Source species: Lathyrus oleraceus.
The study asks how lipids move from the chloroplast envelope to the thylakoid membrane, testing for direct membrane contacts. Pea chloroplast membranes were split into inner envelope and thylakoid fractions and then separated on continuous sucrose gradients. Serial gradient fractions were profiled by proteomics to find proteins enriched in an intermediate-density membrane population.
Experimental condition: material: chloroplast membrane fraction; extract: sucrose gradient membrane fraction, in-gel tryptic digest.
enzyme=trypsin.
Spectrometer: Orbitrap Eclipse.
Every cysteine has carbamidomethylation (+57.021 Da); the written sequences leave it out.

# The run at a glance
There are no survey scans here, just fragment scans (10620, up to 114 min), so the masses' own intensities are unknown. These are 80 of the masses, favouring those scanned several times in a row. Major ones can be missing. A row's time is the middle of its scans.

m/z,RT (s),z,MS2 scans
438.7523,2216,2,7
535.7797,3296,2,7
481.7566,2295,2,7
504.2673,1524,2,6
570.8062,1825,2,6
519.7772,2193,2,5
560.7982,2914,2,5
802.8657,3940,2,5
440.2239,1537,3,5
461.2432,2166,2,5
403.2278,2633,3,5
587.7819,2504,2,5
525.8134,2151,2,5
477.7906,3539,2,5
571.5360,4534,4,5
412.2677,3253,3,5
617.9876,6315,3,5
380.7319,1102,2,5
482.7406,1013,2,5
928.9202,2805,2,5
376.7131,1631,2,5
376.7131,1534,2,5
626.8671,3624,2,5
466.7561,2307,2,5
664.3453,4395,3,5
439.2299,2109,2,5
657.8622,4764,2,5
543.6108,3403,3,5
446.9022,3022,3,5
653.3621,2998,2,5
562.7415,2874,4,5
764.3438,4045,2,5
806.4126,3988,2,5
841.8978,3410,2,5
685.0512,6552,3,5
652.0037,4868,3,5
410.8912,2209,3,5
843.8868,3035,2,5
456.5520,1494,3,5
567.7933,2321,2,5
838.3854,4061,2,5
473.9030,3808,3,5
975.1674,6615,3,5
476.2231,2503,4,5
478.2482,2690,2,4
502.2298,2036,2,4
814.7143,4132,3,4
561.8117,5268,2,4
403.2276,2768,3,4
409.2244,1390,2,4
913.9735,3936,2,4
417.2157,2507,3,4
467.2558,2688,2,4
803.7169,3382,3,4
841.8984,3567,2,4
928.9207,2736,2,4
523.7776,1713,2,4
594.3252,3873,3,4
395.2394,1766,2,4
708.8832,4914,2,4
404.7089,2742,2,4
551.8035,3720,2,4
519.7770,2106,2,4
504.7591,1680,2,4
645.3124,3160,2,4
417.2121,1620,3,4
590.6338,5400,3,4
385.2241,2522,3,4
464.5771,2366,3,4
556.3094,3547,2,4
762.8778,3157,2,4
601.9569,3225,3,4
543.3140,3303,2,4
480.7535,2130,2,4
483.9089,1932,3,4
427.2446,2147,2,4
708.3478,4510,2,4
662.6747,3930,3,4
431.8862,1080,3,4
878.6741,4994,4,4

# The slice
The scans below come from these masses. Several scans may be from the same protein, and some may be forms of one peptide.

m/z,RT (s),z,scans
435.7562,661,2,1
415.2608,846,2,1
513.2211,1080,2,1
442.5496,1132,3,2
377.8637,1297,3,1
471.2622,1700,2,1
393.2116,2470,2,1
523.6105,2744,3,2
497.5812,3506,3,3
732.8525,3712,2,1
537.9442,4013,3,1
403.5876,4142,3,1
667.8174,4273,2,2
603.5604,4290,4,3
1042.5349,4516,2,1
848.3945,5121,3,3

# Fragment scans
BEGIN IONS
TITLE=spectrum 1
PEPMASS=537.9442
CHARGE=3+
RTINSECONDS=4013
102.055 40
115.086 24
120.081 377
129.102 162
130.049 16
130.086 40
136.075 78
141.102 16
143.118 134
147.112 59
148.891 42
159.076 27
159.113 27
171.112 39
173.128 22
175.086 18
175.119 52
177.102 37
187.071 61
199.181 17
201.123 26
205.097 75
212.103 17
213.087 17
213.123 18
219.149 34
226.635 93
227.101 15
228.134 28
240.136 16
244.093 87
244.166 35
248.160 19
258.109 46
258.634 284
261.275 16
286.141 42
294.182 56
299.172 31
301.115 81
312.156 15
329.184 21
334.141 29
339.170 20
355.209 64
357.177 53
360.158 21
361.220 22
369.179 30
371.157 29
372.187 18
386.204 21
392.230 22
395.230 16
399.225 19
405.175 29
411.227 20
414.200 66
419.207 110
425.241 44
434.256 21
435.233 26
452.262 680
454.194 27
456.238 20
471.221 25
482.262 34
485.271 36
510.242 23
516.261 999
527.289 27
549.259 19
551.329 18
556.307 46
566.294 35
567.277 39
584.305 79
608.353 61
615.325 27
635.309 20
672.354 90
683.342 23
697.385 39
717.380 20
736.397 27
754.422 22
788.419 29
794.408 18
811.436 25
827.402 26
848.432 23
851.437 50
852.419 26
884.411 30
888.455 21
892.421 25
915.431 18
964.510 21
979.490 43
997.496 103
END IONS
Best candidate: GLDQGILGGEGVPPM(ox)R [high, 99%]
Source protein: peptidylprolyl isomerase (KIW84_071420, A0A9D4ZT47)
Identified fragments:
102.055	imm. E
143.118	a2
171.112	b2
175.119	y1
226.635	y4-CH4SO++
228.134	int. LGG
244.093	int. GGE
258.634	y4++
286.141	b3
294.182	int. VPP
299.172	int. QGI
301.115	int. DQG
355.209	y3-CH4SO
357.177	int. LDQ
386.204	a4
414.200	b4
419.207	y3
452.262	y4-CH4SO
454.194	b5-NH3
471.221	b5
516.261	y4
551.329	y5-CH4SO
556.307	a6
566.294	b6-H2O
567.277	b6-NH3
584.305	b6
608.353	y6-CH4SO
615.325	y5
672.354	y6
697.385	b7
736.397	b8-H2O
754.422	b8
794.408	b9-NH3
811.436	b9
851.437	y9-CH4SO
915.431	y9
979.490	b11-H2O
997.496	b11

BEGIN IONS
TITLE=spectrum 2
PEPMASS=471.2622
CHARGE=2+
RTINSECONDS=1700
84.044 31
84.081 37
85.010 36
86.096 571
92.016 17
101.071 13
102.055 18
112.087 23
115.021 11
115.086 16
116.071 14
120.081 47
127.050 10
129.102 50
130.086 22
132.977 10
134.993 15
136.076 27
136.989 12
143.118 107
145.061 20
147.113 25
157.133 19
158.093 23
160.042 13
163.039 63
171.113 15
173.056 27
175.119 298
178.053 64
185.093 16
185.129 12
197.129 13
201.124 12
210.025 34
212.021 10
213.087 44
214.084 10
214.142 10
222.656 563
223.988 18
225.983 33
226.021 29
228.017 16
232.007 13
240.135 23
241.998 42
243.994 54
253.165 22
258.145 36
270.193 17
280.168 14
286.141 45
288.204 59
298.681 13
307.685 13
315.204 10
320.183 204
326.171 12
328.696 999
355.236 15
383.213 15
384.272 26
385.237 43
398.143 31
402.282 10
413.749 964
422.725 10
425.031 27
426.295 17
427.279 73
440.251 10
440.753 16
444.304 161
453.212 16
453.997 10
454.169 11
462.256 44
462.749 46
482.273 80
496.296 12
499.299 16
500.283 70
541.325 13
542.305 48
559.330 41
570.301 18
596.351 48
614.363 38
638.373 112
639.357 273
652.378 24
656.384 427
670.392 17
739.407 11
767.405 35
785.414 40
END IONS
Best candidate: DGIPDIRR [high, 98%]
Source protein: Rhodanese domain-containing protein (KIW84_052980, A0A9D4WRC5)
Identified fragments:
86.096	imm. L/I
112.087	imm. R-NH3
143.118	int. GI-CO
145.061	a2
158.093	y1-NH3
171.113	int. GI
173.056	b2
175.119	y1
185.093	int. PD-CO
213.087	int. PD
258.145	a3
270.193	int. IR
280.168	y4++
286.141	b3
320.183	y5-NH3++
326.171	int. IPD
328.696	y5++
385.237	y6++
413.749	y7++
426.295	y3-H2O
427.279	y3-NH3
444.304	y3
462.256	precursor-H2O++
462.749	precursor-NH3++
482.273	int. PDIR
541.325	y4-H2O
542.305	y4-NH3
559.330	y4
638.373	y5-H2O
639.357	y5-NH3
656.384	y5
739.407	a7
767.405	b7

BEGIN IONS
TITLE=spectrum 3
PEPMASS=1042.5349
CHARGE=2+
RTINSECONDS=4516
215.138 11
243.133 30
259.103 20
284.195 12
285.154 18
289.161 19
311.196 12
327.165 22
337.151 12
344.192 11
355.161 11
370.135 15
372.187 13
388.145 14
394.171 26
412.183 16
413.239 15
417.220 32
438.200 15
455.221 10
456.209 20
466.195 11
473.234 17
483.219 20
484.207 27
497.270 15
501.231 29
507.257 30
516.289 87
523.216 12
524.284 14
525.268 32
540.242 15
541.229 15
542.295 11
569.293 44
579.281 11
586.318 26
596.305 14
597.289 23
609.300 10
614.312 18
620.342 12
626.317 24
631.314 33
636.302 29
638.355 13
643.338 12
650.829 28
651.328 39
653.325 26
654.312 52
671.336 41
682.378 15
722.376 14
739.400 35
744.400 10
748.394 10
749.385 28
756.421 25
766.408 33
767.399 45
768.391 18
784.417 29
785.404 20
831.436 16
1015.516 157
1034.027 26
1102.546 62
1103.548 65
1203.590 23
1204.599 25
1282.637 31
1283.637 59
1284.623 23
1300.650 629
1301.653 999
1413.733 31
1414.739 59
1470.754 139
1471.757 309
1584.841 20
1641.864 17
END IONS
Best candidate: LESNGIGLPTSPSSLDVQNR [high, 99%]
Source protein: Rhodanese domain-containing protein (KIW84_052980, A0A9D4WRC5)
Identified fragments:
215.138	a2
243.133	b2
259.103	int. SNG
284.195	int. IGL
285.154	int. NGI
289.161	y2
372.187	int. SNGI
388.145	int. ESNG
417.220	y3
473.234	a5
483.219	b5-H2O
484.207	b5-NH3
501.231	b5
516.289	y4
586.318	a6
596.305	b6-H2O
597.289	b6-NH3
614.312	b6
631.314	y5
643.338	a7
650.829	y12++
651.328	y12++ M+1
653.325	b7-H2O
654.312	b7-NH3
671.336	b7
744.400	y6
756.421	a8
766.408	b8-H2O
767.399	b8-NH3
784.417	b8
831.436	y7
1015.516	y9
1034.027	precursor-NH3++
1102.546	y10
1103.548	y10 M+1
1203.590	y11
1204.599	y11 M+1
1282.637	y12-H2O
1300.650	y12
1301.653	y12 M+1
1413.733	y13
1470.754	y14

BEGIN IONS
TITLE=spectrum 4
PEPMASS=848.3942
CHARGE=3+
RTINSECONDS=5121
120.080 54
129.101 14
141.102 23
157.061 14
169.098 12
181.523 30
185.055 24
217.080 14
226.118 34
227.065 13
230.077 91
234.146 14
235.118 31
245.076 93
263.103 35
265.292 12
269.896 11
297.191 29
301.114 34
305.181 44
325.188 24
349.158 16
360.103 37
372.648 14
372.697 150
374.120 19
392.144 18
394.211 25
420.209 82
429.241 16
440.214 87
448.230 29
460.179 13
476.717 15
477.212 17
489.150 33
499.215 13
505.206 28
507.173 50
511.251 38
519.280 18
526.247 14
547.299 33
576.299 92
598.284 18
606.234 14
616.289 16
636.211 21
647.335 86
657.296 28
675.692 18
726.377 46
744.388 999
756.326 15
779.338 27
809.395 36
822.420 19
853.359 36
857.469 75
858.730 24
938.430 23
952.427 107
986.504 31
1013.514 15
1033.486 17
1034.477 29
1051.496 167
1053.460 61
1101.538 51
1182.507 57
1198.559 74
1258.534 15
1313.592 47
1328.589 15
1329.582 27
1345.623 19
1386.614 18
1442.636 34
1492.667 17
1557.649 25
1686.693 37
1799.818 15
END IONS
Best candidate: N(deam)NAGFPHNVVFDEDEIPAGVDASK [medium, 70%]; else NN(deam)AGFPHNVVFDEDEIPAGVDASK [very low, 30%]
The site of the modification is ambiguous.
Source protein: Plastocyanin, chloroplastic (PETE, P16002)
Identified fragments for the first candidate:
120.080	imm. F
129.101	y1-H2O
141.102	int. PA-CO
169.098	int. PA
217.080	int. DE-CO
226.118	int. PAG
227.065	int. DE-H2O
230.077	b2
234.146	y2
235.118	int. PH
245.076	int. DE
263.103	int. FD
301.114	b3
305.181	y3
325.188	int. PAGV
360.103	int. DED
372.697	y8++
374.120	int. EDE
392.144	int. FDE
420.209	y4
429.241	y9++
440.214	int. PAGVD
448.230	int. PHNV
476.717	b9++
477.212	a5
505.206	b5
507.173	int. FDED
511.251	int. PAGVDA
519.280	y5
526.247	b10++
547.299	int. PHNVV
576.299	y6
647.335	y7
657.296	b12++
726.377	y8-H2O
744.388	y8
779.338	b14++
853.359	b8
857.469	y9
952.427	b9
986.504	y10
1033.486	b10-H2O
1034.477	b10-NH3
1051.496	b10
1101.538	y11
1198.559	b11
1313.592	b12
1328.589	y13-NH3
1345.623	y13
1442.636	b13
1492.667	y14
1557.649	b14
1686.693	b15
1799.818	b16

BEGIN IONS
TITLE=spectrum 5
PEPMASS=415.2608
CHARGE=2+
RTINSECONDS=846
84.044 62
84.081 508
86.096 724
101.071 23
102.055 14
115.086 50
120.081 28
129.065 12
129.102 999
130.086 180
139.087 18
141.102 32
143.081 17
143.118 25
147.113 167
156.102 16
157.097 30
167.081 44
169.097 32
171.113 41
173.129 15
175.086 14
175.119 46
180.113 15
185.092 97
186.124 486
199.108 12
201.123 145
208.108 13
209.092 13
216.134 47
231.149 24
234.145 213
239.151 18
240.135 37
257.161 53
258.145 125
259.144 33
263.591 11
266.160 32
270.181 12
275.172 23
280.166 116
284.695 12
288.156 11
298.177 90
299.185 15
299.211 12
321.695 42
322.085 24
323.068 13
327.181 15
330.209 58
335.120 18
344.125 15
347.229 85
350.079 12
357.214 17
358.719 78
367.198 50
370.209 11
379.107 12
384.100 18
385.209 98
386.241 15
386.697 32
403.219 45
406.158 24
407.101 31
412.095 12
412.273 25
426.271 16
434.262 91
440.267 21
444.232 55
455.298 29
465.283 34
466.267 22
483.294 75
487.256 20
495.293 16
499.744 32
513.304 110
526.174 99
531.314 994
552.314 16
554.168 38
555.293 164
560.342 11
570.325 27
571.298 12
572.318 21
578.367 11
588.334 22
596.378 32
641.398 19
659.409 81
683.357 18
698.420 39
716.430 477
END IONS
Best candidate: IGKPSISK [low, 50%]; else IGKPSLSK [low, 50%]
I/L variants: identical fragment masses.
Source protein: Protein RETICULATA, chloroplastic (KIW84_034296, A0A9D4Y2F9)
Identified fragments for the first candidate:
84.081	imm. K-NH3
86.096	imm. L/I
129.102	y1-H2O
130.086	y1-NH3
143.118	a2
147.113	y1
157.097	int. PS-CO
167.081	int. PS-H2O
171.113	b2
173.129	int. SI-CO
185.092	int. PS
186.124	int. GK
201.123	int. SI
216.134	y2-H2O
234.145	y2
266.160	y5++
280.166	int. PSI-H2O
288.156	int. SIS
298.177	int. PSI
299.211	b3
321.695	y6-NH3++
330.209	y6++
347.229	y3
358.719	y7++
370.209	int. GKPS
385.209	int. PSIS
426.271	int. KPSI
434.262	y4
455.298	a5
465.283	b5-H2O
466.267	b5-NH3
483.294	b5
513.304	y5-H2O
531.314	y5
578.367	b6-H2O
596.378	b6
641.398	y6-H2O
659.409	y6
698.420	y7-H2O
716.430	y7

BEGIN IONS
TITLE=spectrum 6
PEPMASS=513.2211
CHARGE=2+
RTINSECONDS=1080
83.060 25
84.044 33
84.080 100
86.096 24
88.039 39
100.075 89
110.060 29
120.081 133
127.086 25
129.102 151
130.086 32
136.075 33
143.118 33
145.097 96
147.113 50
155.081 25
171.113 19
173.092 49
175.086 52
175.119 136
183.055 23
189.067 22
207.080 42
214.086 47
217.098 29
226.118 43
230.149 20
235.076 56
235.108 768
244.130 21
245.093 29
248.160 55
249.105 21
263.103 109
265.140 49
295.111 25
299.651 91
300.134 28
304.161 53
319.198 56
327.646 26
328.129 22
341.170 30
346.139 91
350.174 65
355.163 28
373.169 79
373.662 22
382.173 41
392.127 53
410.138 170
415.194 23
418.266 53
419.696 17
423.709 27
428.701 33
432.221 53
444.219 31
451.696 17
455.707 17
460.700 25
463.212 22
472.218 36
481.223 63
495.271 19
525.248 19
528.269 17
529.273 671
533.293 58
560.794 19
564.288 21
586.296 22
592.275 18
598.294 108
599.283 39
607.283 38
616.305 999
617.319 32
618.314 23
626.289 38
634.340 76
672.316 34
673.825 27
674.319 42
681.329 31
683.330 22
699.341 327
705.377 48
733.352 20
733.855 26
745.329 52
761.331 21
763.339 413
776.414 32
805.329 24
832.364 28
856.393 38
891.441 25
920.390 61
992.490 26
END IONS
Best candidate: DFM(ox)SPQER [high, 99%]
Source protein: Protein TIC 100 (KIW84_057159, A0A9D4X3G5)
Identified fragments:
84.044	imm. E-H2O
88.039	a1
120.081	imm. F
175.119	y1
207.080	int. M(ox)S-CO
226.118	int. PQ
235.076	int. M(ox)S
235.108	a2
245.093	b2-H2O
263.103	b2
265.140	y4++
295.111	int. FM(ox)
299.651	y5-H2O++
304.161	y2
346.139	b3-CH4SO
350.174	y6-CH4SO++
355.163	int. PQE
373.169	y6-H2O++
373.662	y6-NH3++
382.173	y6++
392.127	b3-H2O
410.138	b3
415.194	y3-NH3
423.709	y7-CH4SO++
432.221	y3
455.707	y7++
481.223	precursor-CH4SO++
529.273	y4
598.294	y5-H2O
599.283	y5-NH3
616.305	y5
699.341	y6-CH4SO
745.329	y6-H2O
763.339	y6

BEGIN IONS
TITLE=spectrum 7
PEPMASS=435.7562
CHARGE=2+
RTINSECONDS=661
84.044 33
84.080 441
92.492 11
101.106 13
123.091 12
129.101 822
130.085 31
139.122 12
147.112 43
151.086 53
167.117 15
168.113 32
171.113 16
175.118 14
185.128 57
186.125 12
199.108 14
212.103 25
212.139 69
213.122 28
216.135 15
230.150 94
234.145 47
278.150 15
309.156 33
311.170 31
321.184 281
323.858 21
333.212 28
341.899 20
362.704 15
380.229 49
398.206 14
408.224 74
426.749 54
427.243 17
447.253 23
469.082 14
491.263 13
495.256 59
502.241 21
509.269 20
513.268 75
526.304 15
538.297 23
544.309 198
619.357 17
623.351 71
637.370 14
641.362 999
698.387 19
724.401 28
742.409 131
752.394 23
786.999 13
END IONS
Best candidate: KTPPNVSK [high, 99%]
Source protein: Protein TIC 55, chloroplastic (TIC55, O49931)
Identified fragments:
84.080	imm. K-NH3
101.106	a1
129.101	y1-H2O
130.085	y1-NH3
147.112	y1
171.113	int. TP-CO
199.108	int. TP
212.103	int. PN
212.139	b2-H2O
213.122	b2-NH3
216.135	y2-H2O
230.150	b2
234.145	y2
309.156	int. PPN
311.170	int. PNV
321.184	y6++
333.212	y3
362.704	b7++
398.206	int. PNVS
408.224	int. PPNV
426.749	precursor-H2O++
427.243	precursor-NH3++
447.253	y4
495.256	int. PPNVS
538.297	b5
544.309	y5
619.357	b6-H2O
623.351	y6-H2O
637.370	b6
641.362	y6
724.401	b7
742.409	y7

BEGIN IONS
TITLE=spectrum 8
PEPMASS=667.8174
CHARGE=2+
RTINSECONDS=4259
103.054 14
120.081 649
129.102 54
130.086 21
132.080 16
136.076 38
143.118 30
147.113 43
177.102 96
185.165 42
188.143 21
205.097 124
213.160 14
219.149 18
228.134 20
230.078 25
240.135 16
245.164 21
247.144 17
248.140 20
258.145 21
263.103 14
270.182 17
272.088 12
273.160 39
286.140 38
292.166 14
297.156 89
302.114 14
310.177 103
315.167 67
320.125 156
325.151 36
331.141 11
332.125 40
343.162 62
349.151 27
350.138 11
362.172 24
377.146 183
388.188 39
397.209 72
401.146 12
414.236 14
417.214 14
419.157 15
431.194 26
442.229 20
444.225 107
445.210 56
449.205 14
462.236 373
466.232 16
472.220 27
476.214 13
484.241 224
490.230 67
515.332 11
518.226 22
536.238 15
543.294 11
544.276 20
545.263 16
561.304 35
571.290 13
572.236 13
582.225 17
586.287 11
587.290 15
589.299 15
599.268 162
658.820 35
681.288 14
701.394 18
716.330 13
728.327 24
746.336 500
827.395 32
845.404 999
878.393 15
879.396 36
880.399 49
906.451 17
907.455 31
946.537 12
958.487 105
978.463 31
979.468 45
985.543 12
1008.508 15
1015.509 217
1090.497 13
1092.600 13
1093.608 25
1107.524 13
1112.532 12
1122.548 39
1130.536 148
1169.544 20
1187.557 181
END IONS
Best candidate: FGDGIVFDSSYK [high, 99%]
Source protein: peptidylprolyl isomerase (KIW84_071420, A0A9D4ZT47)
Identified fragments:
120.081	imm. F
129.102	y1-H2O
130.086	y1-NH3
136.076	imm. Y
147.113	y1
177.102	a2
185.165	int. IV-CO
205.097	b2
213.160	int. IV
219.149	int. VF-CO
230.078	int. GDG
247.144	int. VF
263.103	int. FD
270.182	int. GIV
286.140	int. DGI
292.166	y2-H2O
302.114	b3-H2O
310.177	y2
320.125	b3
343.162	int. GDGI
349.151	a4
362.172	int. VFD
377.146	b4
397.209	y3
449.205	int. VFDS
462.236	a5
466.232	y4-H2O
472.220	b5-H2O
484.241	y4
490.230	b5
561.304	a6
571.290	b6-H2O
589.299	b6
599.268	y5
728.327	y6-H2O
746.336	y6
827.395	y7-H2O
845.404	y7
958.487	y8
1015.509	y9
1112.532	y10-H2O
1130.536	y10
1169.544	y11-H2O
1187.557	y11

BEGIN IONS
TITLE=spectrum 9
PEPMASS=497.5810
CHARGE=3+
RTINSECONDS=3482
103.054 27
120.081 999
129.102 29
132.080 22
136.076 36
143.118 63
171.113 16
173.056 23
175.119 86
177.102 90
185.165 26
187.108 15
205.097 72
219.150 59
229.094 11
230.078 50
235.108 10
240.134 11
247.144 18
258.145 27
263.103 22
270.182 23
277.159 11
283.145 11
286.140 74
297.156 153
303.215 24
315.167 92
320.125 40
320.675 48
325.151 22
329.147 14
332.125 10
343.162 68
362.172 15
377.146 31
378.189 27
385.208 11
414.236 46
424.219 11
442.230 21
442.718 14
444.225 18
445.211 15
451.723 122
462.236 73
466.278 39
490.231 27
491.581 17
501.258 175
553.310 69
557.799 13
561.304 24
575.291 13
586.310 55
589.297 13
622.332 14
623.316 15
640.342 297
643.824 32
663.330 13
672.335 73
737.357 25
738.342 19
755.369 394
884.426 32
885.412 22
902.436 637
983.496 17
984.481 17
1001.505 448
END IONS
Relative to scan 8, the neutral mass is about 156.10 Da heavier. Shared peaks include scan 8's b2, b3, b4, b5 and b6. Shifted by that mass: scan 8's y1 to 303.215 (y2 here), y2 to 466.278 (y3 here), y3 to 553.310 (y4 here), y4 to 640.342 (y5 here), y5 to 755.369 (y6 here).
Best candidate: FGDGIVFDSSYKR [high, 99%]
Source protein: peptidylprolyl isomerase (KIW84_071420, A0A9D4ZT47)
Identified fragments:
120.081	imm. F
136.076	imm. Y
143.118	int. GI-CO
171.113	int. GI
173.056	int. GD
175.119	y1
177.102	a2
205.097	b2
219.150	int. VF-CO
230.078	int. GDG
235.108	int. FD-CO
247.144	int. VF
263.103	int. FD
270.182	int. GIV
277.159	y4++
286.140	int. DGI
303.215	y2
320.125	b3
320.675	y5++
343.162	int. GDGI
362.172	int. VFD
377.146	b4
378.189	y6++
385.208	int. DGIV
442.718	y7-H2O++
451.723	y7++
462.236	a5
466.278	y3
490.231	b5
491.581	precursor-H2O+++
501.258	y8++
553.310	y4
557.799	y9++
561.304	a6
586.310	y10++
589.297	b6
622.332	y5-H2O
623.316	y5-NH3
640.342	y5
643.824	y11++
663.330	y12-H2O++
672.335	y12++
737.357	y6-H2O
738.342	y6-NH3
755.369	y6
884.426	y7-H2O
885.412	y7-NH3
902.436	y7
983.496	y8-H2O
984.481	y8-NH3
1001.505	y8

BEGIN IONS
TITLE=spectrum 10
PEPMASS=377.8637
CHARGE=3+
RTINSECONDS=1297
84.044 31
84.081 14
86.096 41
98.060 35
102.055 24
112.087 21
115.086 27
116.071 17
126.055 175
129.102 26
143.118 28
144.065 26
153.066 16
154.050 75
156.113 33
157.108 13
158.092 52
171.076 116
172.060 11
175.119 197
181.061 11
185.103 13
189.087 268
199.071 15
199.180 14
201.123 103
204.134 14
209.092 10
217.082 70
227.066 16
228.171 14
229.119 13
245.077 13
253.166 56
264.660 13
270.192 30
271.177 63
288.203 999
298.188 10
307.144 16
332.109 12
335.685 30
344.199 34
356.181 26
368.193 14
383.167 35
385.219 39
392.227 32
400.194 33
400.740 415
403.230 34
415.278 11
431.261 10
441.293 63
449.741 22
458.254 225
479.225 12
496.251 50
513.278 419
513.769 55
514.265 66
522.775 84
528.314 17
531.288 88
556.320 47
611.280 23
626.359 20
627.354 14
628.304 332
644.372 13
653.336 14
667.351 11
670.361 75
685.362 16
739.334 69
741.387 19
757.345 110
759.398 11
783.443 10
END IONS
Best candidate: SEDLRQDLR [high, 99%]
Source protein: Rhodanese domain-containing protein (KIW84_052980, A0A9D4WRC5)
Identified fragments:
84.044	imm. E-H2O
86.096	imm. L/I
102.055	imm. E
112.087	imm. R-NH3
157.108	y1-H2O
158.092	y1-NH3
175.119	y1
189.087	a2
199.071	b2-H2O
201.123	int. DL-CO
217.082	b2
227.066	int. ED-H2O
229.119	int. DL
245.077	int. ED
270.192	y2-H2O
271.177	y2-NH3
288.203	y2
332.109	b3
335.685	y5-NH3++
344.199	y5++
385.219	y3-H2O
392.227	y6-NH3++
400.194	int. RQD
400.740	y6++
403.230	y3
449.741	y7-NH3++
458.254	y7++
513.278	y4-H2O
513.769	y8-H2O++
514.265	y4-NH3
522.775	y8++
531.288	y4
670.361	y5-NH3
783.443	y6-NH3

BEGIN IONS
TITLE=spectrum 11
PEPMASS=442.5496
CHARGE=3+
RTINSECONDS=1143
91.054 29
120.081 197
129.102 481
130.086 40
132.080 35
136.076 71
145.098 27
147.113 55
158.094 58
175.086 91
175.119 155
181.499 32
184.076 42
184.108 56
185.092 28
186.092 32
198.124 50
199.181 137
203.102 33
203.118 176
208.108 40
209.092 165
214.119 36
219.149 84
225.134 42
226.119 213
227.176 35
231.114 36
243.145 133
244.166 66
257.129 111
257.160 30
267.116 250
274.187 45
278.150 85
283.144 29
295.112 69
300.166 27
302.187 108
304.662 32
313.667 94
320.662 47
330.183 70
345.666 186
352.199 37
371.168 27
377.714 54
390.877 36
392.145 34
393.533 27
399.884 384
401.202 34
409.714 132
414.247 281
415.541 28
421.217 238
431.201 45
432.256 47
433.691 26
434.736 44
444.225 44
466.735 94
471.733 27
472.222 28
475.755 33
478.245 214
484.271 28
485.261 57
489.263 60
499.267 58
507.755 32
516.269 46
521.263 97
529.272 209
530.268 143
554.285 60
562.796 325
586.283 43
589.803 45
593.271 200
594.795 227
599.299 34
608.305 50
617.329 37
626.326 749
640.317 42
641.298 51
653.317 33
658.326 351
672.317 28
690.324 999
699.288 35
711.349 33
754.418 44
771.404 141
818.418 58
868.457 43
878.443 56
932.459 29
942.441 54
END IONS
Best candidate: M(ox)FVNKPDGM(ox)VR [high, 99%]
Source protein: Protein TIC 100 (KIW84_057159, A0A9D4X3G5)
Identified fragments:
120.081	imm. F
158.094	y1-NH3
175.119	y1
231.114	y4-NH3++
257.160	y2-NH3
267.116	a2
274.187	y2
295.112	b2
313.667	y6-CH4SO++
330.183	b3-CH4SO
345.666	y6++
377.714	y7-CH4SO++
401.202	y7-NH3++
409.714	y7++
414.247	y4-CH4SO
421.217	precursor-CH4SO+++
434.736	y8-CH4SO++
444.225	b4-CH4SO
466.735	y8++
478.245	y4
484.271	y9-CH4SO++
507.755	y9-NH3++
516.269	y9++
529.272	y5-CH4SO
589.803	y10++
593.271	y5
626.326	y6-CH4SO
672.317	y6-H2O
690.324	y6
754.418	y7-CH4SO
818.418	y7
932.459	y8

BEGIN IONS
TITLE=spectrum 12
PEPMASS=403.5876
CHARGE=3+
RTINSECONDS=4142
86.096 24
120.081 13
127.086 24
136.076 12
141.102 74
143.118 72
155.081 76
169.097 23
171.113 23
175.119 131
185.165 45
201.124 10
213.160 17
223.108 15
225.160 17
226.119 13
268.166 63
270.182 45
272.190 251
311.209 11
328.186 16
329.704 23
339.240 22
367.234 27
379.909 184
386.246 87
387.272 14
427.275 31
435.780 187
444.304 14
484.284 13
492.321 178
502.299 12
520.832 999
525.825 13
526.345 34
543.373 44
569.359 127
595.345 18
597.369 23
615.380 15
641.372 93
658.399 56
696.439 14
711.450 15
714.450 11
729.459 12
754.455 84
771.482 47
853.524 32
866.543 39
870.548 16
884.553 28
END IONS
Best candidate: APGLVIDVLRR [high, 99%]
Source protein: Rhodanese domain-containing protein (KIW84_052980, A0A9D4WRC5)
Identified fragments:
86.096	imm. L/I
127.086	int. PG-CO
141.102	a2
143.118	int. GL-CO
155.081	int. PG
169.097	b2
171.113	int. GL
175.119	y1
185.165	int. LV-CO
213.160	int. LV
226.119	b3
268.166	int. PGL
270.182	int. GLV
272.190	y4++
328.186	int. VID
329.704	y5++
367.234	int. PGLV
379.909	y10+++
386.246	y6++
427.275	y3-NH3
435.780	y7++
444.304	y3
492.321	y8++
520.832	y9++
526.345	y4-NH3
543.373	y4
569.359	y10++
595.345	int. PGLVID
641.372	y5-NH3
658.399	y5
754.455	y6-NH3
771.482	y6
853.524	y7-NH3
870.548	y7

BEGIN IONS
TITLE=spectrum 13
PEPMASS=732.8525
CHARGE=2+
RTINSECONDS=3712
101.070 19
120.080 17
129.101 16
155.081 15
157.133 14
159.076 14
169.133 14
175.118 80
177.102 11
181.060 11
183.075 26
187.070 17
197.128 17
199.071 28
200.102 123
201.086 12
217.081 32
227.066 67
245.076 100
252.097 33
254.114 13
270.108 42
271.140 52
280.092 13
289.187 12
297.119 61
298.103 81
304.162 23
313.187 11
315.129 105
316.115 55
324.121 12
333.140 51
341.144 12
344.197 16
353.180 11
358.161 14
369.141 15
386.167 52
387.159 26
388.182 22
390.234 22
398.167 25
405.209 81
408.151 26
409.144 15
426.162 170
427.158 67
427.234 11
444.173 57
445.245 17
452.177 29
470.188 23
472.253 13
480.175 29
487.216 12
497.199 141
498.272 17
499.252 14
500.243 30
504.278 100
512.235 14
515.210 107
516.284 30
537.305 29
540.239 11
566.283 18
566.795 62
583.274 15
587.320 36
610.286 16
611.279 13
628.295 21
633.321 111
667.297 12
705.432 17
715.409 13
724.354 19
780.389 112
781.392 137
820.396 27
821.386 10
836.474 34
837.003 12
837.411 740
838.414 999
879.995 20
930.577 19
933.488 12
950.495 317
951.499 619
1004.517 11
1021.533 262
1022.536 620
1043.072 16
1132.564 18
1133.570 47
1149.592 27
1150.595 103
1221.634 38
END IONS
Best candidate: EDAQALGFEVTER [high, 99%]
Source protein: Protein TIC 55, chloroplastic (TIC55, O49931)
Identified fragments:
101.070	imm. Q
120.080	imm. F
159.076	int. DA-CO
175.118	y1
187.070	int. DA
200.102	int. AQ
217.081	a2
227.066	b2-H2O
245.076	b2
271.140	int. AQA
298.103	b3-H2O
304.162	y2
313.187	int. QAL
315.129	int. DAQ
316.115	b3
386.167	int. DAQA
388.182	y3-NH3
405.209	y3
426.162	b4-H2O
444.173	b4
487.216	a5
497.199	b5-H2O
504.278	y4
515.210	b5
610.286	b6-H2O
628.295	b6
633.321	y5
780.389	y6
837.411	y7
950.495	y8
1021.533	y9
1132.564	y10-NH3
1149.592	y10

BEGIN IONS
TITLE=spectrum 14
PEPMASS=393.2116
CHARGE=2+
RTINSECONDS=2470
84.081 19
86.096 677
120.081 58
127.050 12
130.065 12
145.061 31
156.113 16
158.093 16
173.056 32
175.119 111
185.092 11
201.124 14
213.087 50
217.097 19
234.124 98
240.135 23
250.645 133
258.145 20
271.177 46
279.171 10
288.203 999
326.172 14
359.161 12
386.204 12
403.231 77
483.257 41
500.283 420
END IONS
Against scan 2, this peptide measures about 156.10 Da lighter. The peaks in common include that scan's b2 and y1. Shifted by that mass, divided by the ion's charge: scan 2's y3 to 288.203 (y2 here), y4 to 403.231 (y3 here), y5 to 500.283 (y4 here), y5++ to 250.645 (y4++ here).
Best candidate: DGIPDIR [high, 99%]
Source protein: Rhodanese domain-containing protein (KIW84_052980, A0A9D4WRC5)
Identified fragments:
86.096	imm. L/I
145.061	a2
158.093	y1-NH3
173.056	b2
175.119	y1
185.092	int. PD-CO
213.087	int. PD
250.645	y4++
258.145	a3
271.177	y2-NH3
288.203	y2
326.172	int. IPD
386.204	y3-NH3
403.231	y3
483.257	y4-NH3
500.283	y4

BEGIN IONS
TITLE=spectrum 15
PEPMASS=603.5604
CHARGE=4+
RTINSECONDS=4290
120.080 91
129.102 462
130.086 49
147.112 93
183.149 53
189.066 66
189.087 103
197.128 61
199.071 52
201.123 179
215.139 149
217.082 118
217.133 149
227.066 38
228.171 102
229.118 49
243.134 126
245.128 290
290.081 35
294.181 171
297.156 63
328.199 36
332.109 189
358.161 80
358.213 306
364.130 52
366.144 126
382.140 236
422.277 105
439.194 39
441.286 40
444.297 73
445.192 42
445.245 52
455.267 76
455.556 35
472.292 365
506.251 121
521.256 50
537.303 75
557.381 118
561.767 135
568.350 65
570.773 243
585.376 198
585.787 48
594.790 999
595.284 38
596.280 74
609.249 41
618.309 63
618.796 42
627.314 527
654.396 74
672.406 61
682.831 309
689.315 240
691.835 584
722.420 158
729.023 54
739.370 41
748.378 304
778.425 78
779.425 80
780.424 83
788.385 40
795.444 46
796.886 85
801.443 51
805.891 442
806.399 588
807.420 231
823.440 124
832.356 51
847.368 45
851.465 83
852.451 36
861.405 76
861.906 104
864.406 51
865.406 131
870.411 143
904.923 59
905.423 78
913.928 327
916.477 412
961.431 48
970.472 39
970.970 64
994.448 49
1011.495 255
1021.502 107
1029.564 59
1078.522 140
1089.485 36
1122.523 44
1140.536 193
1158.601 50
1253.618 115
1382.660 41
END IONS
Best candidate: unassigned

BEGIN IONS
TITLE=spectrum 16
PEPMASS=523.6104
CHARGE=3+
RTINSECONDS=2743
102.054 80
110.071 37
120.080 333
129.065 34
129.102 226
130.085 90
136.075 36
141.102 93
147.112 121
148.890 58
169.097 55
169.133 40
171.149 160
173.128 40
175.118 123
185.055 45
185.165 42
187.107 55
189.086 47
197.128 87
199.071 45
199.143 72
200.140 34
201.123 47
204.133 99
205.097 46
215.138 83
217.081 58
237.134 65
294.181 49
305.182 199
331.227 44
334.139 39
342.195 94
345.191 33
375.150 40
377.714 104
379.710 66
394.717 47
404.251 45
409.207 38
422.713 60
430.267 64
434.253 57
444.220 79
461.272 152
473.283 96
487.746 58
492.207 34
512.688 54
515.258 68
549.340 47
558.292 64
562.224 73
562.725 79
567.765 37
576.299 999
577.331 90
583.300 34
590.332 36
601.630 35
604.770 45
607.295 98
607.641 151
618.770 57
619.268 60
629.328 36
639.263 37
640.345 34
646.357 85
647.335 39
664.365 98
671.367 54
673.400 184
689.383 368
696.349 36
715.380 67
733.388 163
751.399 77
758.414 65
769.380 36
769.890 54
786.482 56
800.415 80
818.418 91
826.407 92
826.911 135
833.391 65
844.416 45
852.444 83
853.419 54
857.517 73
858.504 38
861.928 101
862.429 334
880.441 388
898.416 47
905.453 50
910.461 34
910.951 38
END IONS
Best candidate: KITSFSSEIN(deam)GVTGK [high, 99%]
Source protein: Rhodanese domain-containing protein (KIW84_052980, A0A9D4WRC5)
Identified fragments:
102.054	imm. E
120.080	imm. F
129.102	y1-H2O
130.085	y1-NH3
147.112	y1
173.128	int. VT-CO
187.107	y2-NH3
189.086	int. TS
197.128	int. IT-H2O
199.071	int. SE-H2O
201.123	int. VT
204.133	y2
215.138	int. IT
217.081	int. SE
305.182	y3
345.191	y7++
404.251	y4
430.267	b4
461.272	y5
487.746	y10-H2O++
549.340	a5
558.292	y6-H2O
576.299	y6
577.331	b5
646.357	b6-H2O
647.335	b6-NH3
664.365	b6
671.367	y7-H2O
689.383	y7
733.388	b7-H2O
751.399	b7
800.415	y8-H2O
818.418	y8
852.444	a8
862.429	b8-H2O
880.441	b8
905.453	y9

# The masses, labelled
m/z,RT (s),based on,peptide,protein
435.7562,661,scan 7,KTPPNVSK,TIC55
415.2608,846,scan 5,IGKPSISK (I or L uncertain),"Protein RETICULATA, chloroplastic (A0A9D4Y2F9)"
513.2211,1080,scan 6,DFM(ox)SPQER,Protein TIC 100 (A0A9D4X3G5)
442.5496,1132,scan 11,M(ox)FVNKPDGM(ox)VR,Protein TIC 100 (A0A9D4X3G5)
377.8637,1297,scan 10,SEDLRQDLR,Rhodanese domain-containing protein (A0A9D4WRC5)
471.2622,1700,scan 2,DGIPDIRR,Rhodanese domain-containing protein (A0A9D4WRC5)
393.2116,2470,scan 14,DGIPDIR,Rhodanese domain-containing protein (A0A9D4WRC5)
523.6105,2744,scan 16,KITSFSSEIN(deam)GVTGK,Rhodanese domain-containing protein (A0A9D4WRC5)
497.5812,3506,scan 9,FGDGIVFDSSYKR,peptidylprolyl isomerase (A0A9D4ZT47)
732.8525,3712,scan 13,EDAQALGFEVTER,TIC55
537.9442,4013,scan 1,GLDQGILGGEGVPPM(ox)R,peptidylprolyl isomerase (A0A9D4ZT47)
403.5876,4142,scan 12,APGLVIDVLRR,Rhodanese domain-containing protein (A0A9D4WRC5)
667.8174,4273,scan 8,FGDGIVFDSSYK,peptidylprolyl isomerase (A0A9D4ZT47)
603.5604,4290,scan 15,unknown,-
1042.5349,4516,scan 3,LESNGIGLPTSPSSLDVQNR,Rhodanese domain-containing protein (A0A9D4WRC5)
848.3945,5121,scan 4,N(deam)NAGFPHNVVFDEDEIPAGVDASK (site uncertain),PETE

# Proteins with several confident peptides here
- Scans 1, 8 and 9: 3 peptides of peptidylprolyl isomerase (KIW84_071420, A0A9D4ZT47). These scans cover residues 119-131 and 147-162 of its 215 residues.
- Scans 2, 3, 10, 12, 14 and 16: 6 peptides of Rhodanese domain-containing protein (KIW84_052980, A0A9D4WRC5). These scans cover residues 209-234, 367-374, 538-546 and 566-585 of its 618 residues.
- Scans 6 and 11: 2 peptides of Protein TIC 100 (KIW84_057159, A0A9D4X3G5). These scans cover residues 272-279 and 381-391 of its 829 residues.
- Scans 7 and 13: 2 peptides of Protein TIC 55, chloroplastic (TIC55, O49931). These scans cover residues 213-220 and 272-284 of its 553 residues.